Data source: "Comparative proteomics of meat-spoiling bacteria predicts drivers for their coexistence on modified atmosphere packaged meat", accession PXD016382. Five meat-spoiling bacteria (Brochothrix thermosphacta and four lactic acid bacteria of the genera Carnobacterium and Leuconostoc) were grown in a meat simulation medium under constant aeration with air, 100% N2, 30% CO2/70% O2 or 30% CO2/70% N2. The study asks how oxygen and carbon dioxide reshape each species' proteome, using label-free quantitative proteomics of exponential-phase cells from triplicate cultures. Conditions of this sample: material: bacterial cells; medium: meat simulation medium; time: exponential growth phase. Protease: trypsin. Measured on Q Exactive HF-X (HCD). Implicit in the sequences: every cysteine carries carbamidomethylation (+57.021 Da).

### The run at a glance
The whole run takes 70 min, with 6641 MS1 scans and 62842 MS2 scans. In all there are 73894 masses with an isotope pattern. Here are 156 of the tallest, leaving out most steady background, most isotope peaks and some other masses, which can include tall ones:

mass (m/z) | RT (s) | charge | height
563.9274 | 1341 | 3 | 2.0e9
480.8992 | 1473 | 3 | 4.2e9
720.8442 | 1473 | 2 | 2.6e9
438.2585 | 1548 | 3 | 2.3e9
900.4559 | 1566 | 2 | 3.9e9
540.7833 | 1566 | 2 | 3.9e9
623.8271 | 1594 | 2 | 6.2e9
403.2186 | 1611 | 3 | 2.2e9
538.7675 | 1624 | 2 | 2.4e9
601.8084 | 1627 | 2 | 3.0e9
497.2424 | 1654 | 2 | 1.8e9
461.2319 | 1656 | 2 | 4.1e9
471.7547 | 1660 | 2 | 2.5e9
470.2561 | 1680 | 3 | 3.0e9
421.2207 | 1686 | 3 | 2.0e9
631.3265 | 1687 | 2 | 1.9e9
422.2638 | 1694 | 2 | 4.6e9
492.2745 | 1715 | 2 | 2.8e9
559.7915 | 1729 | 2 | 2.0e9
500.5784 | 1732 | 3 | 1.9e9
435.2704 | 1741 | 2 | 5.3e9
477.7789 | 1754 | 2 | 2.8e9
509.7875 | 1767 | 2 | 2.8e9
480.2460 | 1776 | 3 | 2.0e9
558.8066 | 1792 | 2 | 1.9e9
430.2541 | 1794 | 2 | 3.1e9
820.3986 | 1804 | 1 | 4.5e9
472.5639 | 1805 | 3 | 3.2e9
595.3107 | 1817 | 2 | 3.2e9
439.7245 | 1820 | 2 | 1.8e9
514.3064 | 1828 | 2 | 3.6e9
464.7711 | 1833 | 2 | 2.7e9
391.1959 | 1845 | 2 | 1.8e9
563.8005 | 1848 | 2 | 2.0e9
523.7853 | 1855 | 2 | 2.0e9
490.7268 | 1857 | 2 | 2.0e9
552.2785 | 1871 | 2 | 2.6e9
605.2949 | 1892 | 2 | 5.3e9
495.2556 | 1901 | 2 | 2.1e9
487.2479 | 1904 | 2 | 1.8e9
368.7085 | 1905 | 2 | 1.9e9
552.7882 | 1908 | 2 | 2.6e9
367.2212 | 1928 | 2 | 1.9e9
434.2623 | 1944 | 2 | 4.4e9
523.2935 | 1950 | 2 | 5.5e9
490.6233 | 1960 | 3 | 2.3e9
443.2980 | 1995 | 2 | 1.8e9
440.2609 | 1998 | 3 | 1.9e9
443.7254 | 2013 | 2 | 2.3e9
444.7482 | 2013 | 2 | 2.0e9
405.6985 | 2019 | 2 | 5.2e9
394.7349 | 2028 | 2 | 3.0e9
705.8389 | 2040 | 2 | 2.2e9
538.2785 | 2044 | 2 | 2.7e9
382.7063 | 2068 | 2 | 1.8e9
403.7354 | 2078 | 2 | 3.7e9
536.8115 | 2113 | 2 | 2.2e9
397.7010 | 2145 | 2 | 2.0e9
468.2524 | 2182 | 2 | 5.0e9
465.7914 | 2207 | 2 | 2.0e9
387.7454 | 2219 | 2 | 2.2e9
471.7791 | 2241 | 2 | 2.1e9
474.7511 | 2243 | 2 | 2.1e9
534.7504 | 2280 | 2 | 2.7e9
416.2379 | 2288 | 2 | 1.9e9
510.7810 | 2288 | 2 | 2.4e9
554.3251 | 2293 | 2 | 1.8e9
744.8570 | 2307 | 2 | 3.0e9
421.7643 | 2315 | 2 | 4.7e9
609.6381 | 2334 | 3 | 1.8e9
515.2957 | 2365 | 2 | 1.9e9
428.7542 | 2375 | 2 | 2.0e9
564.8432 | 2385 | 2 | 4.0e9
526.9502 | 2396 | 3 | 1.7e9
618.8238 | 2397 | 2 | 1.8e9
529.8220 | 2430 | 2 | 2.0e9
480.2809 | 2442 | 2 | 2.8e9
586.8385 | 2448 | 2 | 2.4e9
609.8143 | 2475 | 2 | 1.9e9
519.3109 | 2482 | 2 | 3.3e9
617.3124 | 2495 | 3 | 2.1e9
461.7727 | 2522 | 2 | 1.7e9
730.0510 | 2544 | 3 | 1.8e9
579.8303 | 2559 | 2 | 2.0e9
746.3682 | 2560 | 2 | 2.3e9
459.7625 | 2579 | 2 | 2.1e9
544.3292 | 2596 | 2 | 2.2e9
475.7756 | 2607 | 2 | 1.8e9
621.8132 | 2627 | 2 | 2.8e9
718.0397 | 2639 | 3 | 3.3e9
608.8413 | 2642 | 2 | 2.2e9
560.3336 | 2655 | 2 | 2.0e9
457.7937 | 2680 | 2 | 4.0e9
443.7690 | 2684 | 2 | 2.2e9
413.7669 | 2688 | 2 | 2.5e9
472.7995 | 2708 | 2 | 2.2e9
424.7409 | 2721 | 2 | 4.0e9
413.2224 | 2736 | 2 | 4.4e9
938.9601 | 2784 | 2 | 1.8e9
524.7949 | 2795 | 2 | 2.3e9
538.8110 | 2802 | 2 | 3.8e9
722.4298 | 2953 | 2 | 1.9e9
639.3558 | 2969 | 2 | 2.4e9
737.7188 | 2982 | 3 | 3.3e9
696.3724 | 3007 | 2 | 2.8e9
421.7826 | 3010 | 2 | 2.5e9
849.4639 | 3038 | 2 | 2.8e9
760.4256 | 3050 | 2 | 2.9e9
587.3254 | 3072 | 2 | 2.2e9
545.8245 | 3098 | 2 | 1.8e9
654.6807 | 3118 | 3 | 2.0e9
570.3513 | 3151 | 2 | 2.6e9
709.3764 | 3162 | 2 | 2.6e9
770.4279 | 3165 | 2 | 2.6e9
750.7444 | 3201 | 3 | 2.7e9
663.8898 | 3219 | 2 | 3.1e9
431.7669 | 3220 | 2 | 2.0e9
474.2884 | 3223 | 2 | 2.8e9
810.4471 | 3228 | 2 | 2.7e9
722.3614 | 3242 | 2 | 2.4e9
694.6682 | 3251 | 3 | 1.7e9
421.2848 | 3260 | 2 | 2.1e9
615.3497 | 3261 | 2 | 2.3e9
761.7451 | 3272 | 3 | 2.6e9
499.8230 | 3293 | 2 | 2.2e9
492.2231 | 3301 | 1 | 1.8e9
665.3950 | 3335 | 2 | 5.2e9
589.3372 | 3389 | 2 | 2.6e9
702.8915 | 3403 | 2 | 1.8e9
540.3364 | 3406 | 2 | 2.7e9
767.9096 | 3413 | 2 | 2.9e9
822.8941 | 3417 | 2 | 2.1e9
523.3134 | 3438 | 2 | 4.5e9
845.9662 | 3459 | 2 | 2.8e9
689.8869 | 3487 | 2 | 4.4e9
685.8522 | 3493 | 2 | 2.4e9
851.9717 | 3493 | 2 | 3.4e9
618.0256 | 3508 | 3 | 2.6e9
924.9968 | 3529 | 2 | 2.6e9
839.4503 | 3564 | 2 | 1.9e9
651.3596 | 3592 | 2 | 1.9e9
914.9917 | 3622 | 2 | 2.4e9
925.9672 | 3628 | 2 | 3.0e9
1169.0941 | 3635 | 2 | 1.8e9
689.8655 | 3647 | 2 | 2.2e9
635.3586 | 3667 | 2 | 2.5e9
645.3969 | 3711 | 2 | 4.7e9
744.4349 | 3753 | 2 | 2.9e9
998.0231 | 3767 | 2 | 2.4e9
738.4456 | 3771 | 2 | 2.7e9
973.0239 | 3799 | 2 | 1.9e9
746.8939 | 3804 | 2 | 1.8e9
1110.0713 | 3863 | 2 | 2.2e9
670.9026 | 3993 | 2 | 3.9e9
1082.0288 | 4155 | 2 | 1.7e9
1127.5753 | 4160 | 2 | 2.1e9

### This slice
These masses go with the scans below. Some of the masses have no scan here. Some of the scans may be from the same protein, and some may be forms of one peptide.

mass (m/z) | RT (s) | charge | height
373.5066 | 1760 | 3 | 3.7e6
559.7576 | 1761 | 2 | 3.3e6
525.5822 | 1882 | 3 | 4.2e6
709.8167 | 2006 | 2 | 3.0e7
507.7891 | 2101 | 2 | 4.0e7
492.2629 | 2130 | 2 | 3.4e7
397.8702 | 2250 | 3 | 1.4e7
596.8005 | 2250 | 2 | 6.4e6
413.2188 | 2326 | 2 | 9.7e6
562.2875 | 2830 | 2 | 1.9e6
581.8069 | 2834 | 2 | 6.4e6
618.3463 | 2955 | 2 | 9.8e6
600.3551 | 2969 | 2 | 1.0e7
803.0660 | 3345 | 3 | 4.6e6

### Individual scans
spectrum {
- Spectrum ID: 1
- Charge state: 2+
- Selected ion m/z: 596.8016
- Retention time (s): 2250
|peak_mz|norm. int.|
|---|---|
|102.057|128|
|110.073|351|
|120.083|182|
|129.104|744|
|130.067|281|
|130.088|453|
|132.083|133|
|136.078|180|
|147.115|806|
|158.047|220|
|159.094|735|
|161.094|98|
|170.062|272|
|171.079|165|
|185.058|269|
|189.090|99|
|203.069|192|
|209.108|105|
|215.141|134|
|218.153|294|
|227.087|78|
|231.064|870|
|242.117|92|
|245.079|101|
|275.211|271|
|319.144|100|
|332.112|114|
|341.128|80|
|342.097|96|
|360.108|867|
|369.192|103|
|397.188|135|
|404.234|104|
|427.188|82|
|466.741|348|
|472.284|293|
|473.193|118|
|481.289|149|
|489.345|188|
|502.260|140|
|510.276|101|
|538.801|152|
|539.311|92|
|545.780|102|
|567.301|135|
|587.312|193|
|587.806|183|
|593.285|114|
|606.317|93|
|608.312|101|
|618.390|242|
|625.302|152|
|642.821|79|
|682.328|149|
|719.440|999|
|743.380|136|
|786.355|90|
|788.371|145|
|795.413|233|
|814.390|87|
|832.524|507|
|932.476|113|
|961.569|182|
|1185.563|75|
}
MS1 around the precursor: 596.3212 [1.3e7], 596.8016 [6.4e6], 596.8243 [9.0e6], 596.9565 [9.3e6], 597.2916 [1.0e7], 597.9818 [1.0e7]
Peaks accounted for:
mz,ion
147.115,y1
218.153,y2
404.234,y3
567.301,y4
682.328,y5
795.413,y6
932.476,y7
466.741,y7²⁺
502.260,y8²⁺
545.780,y9²⁺
189.090,b2
397.188,b4
510.276,b5
625.302,b6
788.371,b7
129.104,y1-H2O
130.088,y1-NH3
171.079,b2-H2O
242.117,b3-H2O
161.094,a2
369.192,a4
110.073,immonium H
136.078,immonium Y
159.094,immonium W
Putative peptide: TSAHLDYWAK picked at isotope +1 - 99%

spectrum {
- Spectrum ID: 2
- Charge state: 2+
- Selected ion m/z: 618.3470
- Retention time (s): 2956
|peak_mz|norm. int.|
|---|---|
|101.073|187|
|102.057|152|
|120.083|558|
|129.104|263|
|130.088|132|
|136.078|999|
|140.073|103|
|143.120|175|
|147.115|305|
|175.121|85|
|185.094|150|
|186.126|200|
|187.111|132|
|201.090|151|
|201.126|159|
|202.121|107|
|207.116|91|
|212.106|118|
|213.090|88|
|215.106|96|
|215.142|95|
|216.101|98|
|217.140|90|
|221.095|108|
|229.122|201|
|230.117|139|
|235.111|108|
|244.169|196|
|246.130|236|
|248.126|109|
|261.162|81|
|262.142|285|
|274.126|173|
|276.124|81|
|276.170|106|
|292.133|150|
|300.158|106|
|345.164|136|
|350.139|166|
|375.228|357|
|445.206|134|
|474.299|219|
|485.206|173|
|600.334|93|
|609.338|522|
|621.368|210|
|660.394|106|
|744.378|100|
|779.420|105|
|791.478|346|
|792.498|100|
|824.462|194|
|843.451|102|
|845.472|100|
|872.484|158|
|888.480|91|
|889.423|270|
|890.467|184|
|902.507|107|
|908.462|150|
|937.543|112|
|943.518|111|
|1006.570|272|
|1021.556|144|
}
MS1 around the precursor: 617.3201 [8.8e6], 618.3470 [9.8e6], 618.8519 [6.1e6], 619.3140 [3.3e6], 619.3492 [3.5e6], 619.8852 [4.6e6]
Peaks accounted for:
mz,ion
147.115,y1
262.142,y2
375.228,y3
474.299,y4
621.368,y5
791.478,y7
1006.570,y9
230.117,b2
445.206,b4
129.104,y1-H2O
130.088,y1-NH3
902.507,y8-NH3
212.106,b2-H2O
213.090,b2-NH3
485.206,b5-NH3
744.378,b7-H2O
843.451,b8-H2O
101.073,a1
202.121,a2
609.338,precursor-H2O²⁺
120.083,immonium F
Putative peptide: QTSQGLFVLDK - 90%
Likely also present: EAVLSQVYSLK, 2+, precursor 618.85. Ions: b2 201.090, b3 300.158, y7 824.462, b8 890.467, y8 937.543

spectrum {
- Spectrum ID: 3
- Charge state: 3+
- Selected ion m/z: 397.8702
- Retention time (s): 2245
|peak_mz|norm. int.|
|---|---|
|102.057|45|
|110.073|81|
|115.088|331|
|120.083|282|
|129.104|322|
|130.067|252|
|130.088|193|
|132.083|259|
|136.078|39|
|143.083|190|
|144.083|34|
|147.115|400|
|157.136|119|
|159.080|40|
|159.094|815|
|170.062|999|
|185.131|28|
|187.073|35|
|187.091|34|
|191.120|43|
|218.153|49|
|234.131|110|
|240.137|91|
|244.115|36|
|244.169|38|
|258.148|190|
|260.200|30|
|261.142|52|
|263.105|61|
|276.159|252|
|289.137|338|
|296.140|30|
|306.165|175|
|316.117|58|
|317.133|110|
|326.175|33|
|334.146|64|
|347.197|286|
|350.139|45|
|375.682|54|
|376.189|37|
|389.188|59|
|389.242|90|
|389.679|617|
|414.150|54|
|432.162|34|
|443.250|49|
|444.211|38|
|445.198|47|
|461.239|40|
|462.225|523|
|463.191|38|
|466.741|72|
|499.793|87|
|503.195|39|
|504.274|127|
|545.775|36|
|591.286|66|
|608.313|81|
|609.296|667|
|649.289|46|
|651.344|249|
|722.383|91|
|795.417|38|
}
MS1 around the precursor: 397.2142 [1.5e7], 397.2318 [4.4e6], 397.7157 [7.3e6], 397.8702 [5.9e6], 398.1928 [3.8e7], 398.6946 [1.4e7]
Peaks accounted for:
mz,ion
147.115,y1
218.153,y2
795.417,y6
466.741,y7²⁺
545.775,y9²⁺
129.104,y1-H2O
130.088,y1-NH3
110.073,immonium H
136.078,immonium Y
159.094,immonium W
Putative peptide: TSAHLDYWAK - 99%
Likely also present: AAFDIEK, 2+, precursor 397.21. Ions: b2 143.083, y2 276.159, y3 389.242, y4 504.274, y5 651.344, y6 722.383

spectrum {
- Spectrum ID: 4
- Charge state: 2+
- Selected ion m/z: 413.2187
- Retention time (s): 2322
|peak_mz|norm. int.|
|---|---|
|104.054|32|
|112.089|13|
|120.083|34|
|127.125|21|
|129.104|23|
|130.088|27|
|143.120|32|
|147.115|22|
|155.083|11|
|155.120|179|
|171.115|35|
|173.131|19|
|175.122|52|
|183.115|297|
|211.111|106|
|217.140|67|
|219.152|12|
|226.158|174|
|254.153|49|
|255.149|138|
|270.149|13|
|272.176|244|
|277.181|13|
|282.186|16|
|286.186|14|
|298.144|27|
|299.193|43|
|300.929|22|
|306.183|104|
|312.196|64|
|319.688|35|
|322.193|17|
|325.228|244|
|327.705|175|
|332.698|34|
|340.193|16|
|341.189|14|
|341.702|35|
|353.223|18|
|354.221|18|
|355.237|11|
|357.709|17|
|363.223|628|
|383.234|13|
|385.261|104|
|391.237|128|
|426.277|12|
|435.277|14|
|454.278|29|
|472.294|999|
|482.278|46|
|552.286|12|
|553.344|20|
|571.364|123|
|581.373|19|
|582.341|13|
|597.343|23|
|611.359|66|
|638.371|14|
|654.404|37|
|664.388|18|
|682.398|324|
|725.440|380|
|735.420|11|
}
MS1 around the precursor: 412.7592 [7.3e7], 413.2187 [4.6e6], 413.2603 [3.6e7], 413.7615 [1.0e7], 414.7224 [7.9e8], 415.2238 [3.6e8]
Peaks accounted for: none
Putative peptide: none found

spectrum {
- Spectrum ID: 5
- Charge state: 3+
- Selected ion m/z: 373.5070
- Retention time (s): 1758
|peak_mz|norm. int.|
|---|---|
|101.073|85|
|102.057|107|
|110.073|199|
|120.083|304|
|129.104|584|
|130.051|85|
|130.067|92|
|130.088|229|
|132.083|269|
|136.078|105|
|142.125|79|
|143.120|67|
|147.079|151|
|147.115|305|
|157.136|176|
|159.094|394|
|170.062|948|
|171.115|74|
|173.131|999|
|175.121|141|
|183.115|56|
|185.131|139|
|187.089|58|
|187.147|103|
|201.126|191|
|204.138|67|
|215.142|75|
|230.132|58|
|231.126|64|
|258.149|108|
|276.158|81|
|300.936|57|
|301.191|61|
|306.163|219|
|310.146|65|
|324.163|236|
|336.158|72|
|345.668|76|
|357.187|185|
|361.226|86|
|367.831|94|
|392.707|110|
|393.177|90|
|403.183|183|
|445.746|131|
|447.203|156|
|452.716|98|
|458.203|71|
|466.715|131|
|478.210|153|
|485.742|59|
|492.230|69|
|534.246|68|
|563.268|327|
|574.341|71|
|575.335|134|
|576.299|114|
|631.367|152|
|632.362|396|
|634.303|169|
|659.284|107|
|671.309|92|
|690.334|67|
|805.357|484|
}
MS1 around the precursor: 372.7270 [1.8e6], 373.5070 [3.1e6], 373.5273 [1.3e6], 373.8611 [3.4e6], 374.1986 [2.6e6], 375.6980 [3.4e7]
Peaks accounted for:
mz,ion
147.115,y1
276.158,y2
534.246,y4
671.309,y5
336.158,y5²⁺
393.177,y6²⁺
466.715,y7²⁺
129.104,y1-H2O
130.088,y1-NH3
258.149,y2-H2O
130.067,y2-NH3²⁺
458.203,y7-NH3²⁺
306.163,a2
367.831,precursor-NH3³⁺
102.057,immonium E
110.073,immonium H
120.083,immonium F
159.094,immonium W
Putative peptide: WFNHEEEK - 99%

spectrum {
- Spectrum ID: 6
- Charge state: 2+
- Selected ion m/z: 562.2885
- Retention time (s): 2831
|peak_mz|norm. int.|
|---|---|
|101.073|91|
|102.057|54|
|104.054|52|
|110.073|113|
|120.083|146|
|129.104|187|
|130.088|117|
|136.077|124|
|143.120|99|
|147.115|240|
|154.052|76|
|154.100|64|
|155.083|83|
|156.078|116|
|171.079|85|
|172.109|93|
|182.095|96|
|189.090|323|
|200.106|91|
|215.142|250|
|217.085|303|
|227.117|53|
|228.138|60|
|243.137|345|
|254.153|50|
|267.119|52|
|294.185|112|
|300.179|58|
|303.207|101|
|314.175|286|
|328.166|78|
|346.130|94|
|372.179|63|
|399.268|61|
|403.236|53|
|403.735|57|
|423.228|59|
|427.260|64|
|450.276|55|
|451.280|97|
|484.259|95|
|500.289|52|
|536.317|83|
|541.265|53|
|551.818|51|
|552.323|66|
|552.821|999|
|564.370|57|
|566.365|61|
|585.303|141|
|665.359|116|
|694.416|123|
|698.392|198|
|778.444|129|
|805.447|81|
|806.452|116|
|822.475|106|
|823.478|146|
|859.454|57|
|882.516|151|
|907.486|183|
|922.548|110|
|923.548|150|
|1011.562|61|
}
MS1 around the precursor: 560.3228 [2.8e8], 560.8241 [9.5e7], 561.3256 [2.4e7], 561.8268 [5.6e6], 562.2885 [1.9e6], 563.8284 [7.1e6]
Peaks accounted for:
mz,ion
147.115,y1
294.185,y2
423.228,y3
536.317,y4
665.359,y5
778.444,y6
907.486,y7
217.085,b2
346.130,b3
129.104,y1-H2O
130.088,y1-NH3
189.090,a2
372.179,int(EEI)
102.057,immonium E
120.083,immonium F
Putative peptide: SEEIEIEFK - 99%

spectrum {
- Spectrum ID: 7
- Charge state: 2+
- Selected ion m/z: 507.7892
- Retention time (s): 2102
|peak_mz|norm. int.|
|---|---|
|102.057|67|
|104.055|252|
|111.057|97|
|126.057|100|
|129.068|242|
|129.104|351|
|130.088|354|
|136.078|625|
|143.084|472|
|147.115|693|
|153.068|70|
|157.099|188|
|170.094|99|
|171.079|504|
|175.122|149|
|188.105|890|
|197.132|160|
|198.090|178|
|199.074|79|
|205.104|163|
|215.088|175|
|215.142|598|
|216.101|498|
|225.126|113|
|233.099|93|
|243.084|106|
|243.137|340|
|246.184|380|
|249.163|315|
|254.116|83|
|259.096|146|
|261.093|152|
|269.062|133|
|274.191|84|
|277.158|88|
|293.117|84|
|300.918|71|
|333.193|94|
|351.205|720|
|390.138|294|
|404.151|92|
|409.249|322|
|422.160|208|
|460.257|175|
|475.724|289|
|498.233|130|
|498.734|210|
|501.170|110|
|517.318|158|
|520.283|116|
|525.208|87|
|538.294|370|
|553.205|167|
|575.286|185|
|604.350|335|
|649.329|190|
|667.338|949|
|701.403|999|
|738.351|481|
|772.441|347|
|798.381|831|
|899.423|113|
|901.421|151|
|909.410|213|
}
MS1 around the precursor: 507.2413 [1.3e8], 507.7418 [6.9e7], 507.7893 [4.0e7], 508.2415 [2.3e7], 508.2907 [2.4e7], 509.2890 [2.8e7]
Peaks accounted for:
mz,ion
175.122,y1
517.318,y4
604.350,y5
701.403,y6
351.205,y6²⁺
772.441,y7
243.137,b2
225.126,b2-H2O
102.057,a1
215.142,a2
Putative peptide: ELAPSTQLR - 99%

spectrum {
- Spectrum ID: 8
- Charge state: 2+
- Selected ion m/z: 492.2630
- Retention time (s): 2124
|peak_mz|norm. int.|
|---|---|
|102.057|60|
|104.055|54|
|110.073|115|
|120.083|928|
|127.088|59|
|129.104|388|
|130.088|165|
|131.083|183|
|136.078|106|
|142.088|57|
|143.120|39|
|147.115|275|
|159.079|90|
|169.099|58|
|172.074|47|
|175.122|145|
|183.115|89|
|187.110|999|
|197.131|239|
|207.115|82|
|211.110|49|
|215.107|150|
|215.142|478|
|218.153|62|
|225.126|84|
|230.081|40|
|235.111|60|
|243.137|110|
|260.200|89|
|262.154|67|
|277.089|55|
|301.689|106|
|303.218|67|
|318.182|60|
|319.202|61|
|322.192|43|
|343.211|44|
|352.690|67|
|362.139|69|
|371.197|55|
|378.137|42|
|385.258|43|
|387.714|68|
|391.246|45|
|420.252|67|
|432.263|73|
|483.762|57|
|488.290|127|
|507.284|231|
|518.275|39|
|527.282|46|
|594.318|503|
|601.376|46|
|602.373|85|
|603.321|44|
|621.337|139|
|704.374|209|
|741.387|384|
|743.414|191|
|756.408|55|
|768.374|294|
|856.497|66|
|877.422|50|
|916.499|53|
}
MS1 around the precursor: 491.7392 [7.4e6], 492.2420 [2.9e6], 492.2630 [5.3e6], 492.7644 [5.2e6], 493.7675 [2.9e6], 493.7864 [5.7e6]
Peaks accounted for:
mz,ion
147.115,y1
218.153,y2
319.202,y3
420.252,y4
507.284,y5
594.318,y6
741.387,y7
371.197,y7²⁺
243.137,b2
129.104,y1-H2O
130.088,y1-NH3
225.126,b2-H2O
102.057,a1
215.142,a2
120.083,immonium F
Putative peptide: ELFSSTTAK - 99%

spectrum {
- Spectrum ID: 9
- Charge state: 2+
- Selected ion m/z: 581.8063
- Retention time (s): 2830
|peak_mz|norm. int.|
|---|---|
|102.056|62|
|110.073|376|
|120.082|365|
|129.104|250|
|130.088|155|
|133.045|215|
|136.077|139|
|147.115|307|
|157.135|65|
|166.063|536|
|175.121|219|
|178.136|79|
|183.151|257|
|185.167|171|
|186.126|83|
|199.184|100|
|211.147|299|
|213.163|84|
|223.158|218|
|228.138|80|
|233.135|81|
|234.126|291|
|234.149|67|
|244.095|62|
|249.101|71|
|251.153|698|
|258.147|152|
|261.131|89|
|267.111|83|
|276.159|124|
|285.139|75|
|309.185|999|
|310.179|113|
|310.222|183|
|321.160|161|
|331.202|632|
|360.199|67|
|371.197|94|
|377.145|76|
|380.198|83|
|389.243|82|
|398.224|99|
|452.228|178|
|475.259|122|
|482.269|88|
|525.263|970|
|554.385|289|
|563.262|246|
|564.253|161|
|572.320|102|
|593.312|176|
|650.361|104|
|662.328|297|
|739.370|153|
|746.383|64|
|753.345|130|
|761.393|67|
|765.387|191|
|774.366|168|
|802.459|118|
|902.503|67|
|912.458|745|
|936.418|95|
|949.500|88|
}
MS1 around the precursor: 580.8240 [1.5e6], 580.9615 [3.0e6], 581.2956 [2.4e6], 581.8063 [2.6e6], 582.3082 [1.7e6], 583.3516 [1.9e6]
Peaks accounted for:
mz,ion
147.115,y1
276.159,y2
389.243,y3
650.361,y5
765.387,y6
912.458,y7
525.263,y8²⁺
251.153,b2
398.224,b3
774.366,b6
129.104,y1-H2O
130.088,y1-NH3
258.147,y2-H2O
223.158,a2
102.056,immonium E
110.073,immonium H
120.082,immonium F
Putative peptide: IHFDNFLEK - 99%

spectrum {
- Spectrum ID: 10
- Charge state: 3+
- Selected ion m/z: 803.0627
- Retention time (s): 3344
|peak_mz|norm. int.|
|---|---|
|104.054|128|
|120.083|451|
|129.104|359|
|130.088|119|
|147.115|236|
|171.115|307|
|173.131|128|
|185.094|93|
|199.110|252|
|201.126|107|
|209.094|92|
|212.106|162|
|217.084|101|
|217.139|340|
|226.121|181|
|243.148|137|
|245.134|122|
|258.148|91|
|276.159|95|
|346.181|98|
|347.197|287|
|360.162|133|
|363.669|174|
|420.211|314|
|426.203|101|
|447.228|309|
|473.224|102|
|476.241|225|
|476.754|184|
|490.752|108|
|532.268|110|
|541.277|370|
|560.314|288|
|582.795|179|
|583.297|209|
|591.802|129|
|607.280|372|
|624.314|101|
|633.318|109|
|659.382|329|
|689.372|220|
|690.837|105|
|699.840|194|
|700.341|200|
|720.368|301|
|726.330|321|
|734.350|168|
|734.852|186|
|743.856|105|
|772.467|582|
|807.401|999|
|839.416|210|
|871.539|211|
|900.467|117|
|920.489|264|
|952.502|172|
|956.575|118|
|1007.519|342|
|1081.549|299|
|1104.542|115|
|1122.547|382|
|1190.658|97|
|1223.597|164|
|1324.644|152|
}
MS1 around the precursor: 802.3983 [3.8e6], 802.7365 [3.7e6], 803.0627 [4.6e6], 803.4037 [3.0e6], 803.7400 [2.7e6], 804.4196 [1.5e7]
Peaks accounted for:
mz,ion
147.115,y1
276.159,y2
347.197,y3
476.241,y4
607.280,y5
720.368,y6
807.401,y7
920.489,y8
1007.519,y9
1122.547,y10
1223.597,y11
1324.644,y12
199.110,b2
346.181,b3
726.330,b6
363.669,b6²⁺
839.416,b7
420.211,b7²⁺
952.502,b8
476.754,b8²⁺
1081.549,b9
541.277,b9²⁺
591.802,b10²⁺
699.840,b12²⁺
129.104,y1-H2O
130.088,y1-NH3
258.148,y2-H2O
1104.542,y10-H2O
532.268,b9-H2O²⁺
582.795,b10-H2O²⁺
633.318,b11-H2O²⁺
690.837,b12-H2O²⁺
734.350,b13-H2O²⁺
171.115,a2
173.131,int(SL-CO)
201.126,int(SL)
217.084,int(TD)
217.139,int(LM-CO)
245.134,int(LM)
104.054,immonium M
120.083,immonium F
583.297,b10-H2O²⁺ M+1
700.341,b12²⁺ M+1
734.852,b13-H2O²⁺ M+1
Putative peptide: TPFENHLLETTDSLSLMEAEK picked at isotope +2 - 90%

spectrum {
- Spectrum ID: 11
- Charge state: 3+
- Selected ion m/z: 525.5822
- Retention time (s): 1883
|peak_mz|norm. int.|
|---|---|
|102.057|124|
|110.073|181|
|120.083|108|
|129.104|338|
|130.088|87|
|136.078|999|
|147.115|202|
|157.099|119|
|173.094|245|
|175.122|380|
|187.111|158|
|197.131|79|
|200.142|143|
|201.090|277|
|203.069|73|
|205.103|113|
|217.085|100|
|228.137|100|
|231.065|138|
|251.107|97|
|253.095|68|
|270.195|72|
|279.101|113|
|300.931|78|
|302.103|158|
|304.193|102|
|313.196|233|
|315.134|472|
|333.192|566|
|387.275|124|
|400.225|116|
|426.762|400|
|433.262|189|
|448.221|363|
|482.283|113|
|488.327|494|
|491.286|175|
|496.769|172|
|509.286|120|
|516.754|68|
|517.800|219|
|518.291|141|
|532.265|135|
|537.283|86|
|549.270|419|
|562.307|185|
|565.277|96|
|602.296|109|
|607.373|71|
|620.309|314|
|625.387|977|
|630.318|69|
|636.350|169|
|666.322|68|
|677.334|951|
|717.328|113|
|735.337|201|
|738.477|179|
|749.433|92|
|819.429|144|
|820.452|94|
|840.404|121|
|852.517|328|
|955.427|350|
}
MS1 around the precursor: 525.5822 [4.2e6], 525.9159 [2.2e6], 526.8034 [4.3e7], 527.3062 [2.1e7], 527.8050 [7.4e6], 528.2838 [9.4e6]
Peaks accounted for:
mz,ion
175.122,y1
333.192,y3
448.221,y4
549.270,y5
620.309,y6
735.337,y7
270.195,b2
433.262,b3
562.307,b4
677.334,b5
840.404,b6
955.427,b7
602.296,y6-H2O
717.328,y7-H2O
102.057,immonium E
136.078,immonium Y
Putative peptide: RIYEDYDATDGTR - 99%

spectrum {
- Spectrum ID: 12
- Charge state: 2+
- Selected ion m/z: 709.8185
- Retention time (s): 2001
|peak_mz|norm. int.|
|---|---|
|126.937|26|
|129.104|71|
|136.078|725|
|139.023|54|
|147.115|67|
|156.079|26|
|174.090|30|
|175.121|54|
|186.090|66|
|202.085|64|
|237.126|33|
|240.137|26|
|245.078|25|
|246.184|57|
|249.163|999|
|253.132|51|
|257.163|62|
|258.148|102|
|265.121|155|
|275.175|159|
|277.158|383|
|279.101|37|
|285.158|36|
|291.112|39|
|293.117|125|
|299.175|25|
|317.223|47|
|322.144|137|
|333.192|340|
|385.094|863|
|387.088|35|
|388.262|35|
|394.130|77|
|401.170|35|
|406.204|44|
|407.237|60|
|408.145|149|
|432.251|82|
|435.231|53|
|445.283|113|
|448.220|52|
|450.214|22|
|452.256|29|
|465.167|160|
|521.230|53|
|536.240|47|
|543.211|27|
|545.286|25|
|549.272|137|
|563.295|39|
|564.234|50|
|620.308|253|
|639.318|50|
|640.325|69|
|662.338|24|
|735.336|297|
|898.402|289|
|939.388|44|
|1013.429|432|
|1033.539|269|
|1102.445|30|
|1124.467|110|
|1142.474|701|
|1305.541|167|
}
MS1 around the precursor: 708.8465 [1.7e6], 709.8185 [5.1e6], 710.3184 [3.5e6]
Compared with scan 11, the neutral mass is about 156.10 Da lighter. The peaks in common include scan 11's y1, y3, y4, y5, y6 and y7. Shifted by that mass: scan 11's b3 to 277.158 (b2 here), b4 to 406.204 (b3 here), b5 to 521.230 (b4 here).
Peaks accounted for:
mz,ion
175.121,y1
333.192,y3
448.220,y4
549.272,y5
620.308,y6
735.336,y7
898.402,y8
1013.429,y9
1142.474,y10
1305.541,y11
277.158,b2
406.204,b3
521.230,b4
1124.467,y10-H2O
249.163,a2
245.078,int(ED)
265.121,int(YE-CO)
279.101,int(DY)
293.117,int(YE)
394.130,int(DYD)
408.145,int(YED)
465.167,int(DYDA)
136.078,immonium Y
Putative peptide: IYEDYDATDGTR - 99%

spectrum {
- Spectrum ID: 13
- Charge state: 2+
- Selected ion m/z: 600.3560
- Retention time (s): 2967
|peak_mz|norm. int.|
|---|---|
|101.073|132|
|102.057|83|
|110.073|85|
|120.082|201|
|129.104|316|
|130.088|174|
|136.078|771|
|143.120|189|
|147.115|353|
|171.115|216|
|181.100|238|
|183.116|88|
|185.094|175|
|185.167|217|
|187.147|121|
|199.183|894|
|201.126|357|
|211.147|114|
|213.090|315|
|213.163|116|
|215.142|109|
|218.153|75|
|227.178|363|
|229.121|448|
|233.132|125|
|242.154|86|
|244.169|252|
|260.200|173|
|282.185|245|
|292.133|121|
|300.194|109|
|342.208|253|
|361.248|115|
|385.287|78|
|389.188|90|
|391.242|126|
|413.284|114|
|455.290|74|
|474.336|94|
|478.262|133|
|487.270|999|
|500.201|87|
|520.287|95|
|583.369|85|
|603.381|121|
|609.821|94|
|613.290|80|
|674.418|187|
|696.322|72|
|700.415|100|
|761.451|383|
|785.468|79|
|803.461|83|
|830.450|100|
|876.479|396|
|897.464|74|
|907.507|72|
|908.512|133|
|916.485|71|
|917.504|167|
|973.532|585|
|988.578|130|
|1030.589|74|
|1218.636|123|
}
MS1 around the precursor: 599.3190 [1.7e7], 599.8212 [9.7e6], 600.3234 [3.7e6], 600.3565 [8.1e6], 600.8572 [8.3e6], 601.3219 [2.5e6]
Peaks accounted for:
mz,ion
147.115,y1
260.200,y2
361.248,y3
474.336,y4
603.381,y5
674.418,y6
761.451,y7
876.479,y8
973.532,y9
487.270,y9²⁺
227.178,b2
129.104,y1-H2O
130.088,y1-NH3
478.262,y9-H2O²⁺
199.183,a2
613.290,int(PDSAEL)
102.057,immonium E
Putative peptide: LLPDSAELTLK - 99%

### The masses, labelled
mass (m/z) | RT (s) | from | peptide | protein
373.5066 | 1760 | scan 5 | WFNHEEEK | DUF488 family protein (A0AAW9JS10)
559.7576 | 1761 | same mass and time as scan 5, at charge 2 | WFNHEEEK | DUF488 family protein (A0AAW9JS10)
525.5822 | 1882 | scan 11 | RIYEDYDATDGTR | DUF488 family protein (A0AAW9JS10)
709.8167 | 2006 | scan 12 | IYEDYDATDGTR | DUF488 family protein (A0AAW9JS10)
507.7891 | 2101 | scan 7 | ELAPSTQLR | DUF488 family protein (A0AAW9JS10)
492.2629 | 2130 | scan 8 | ELFSSTTAK | DUF488 family protein (A0AAW9JS10)
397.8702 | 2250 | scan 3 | TSAHLDYWAK | DUF488 family protein (A0AAW9JS10)
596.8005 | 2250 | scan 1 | TSAHLDYWAK picked at isotope +1 | DUF488 family protein (A0AAW9JS10)
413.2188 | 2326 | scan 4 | unknown | -
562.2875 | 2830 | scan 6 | SEEIEIEFK | CYTH domain-containing protein (A0AAW9K2I7)
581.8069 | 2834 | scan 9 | IHFDNFLEK | CYTH domain-containing protein (A0AAW9K2I7)
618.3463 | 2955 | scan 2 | QTSQGLFVLDK | CYTH domain-containing protein (A0AAW9K2I7)
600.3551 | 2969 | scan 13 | LLPDSAELTLK | CYTH domain-containing protein (A0AAW9K2I7)
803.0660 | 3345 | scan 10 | TPFENHLLETTDSLSLMEAEK picked at isotope +2 | CYTH domain-containing protein (A0AAW9K2I7)

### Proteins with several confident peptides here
- Scans 1, 3, 5, 7, 8, 11 and 12: 6 peptides of DUF488 family protein (RAK27_06525, A0AAW9JS10). These scans cover residues 6-18, 32-50, 52-59 and 70-78 of its 126 residues.
- Scans 2, 6, 9, 10 and 13: 5 peptides of CYTH domain-containing protein (RAK27_07555, A0AAW9K2I7). These scans cover residues 2-10, 58-89, 130-140 and 163-171 of its 193 residues.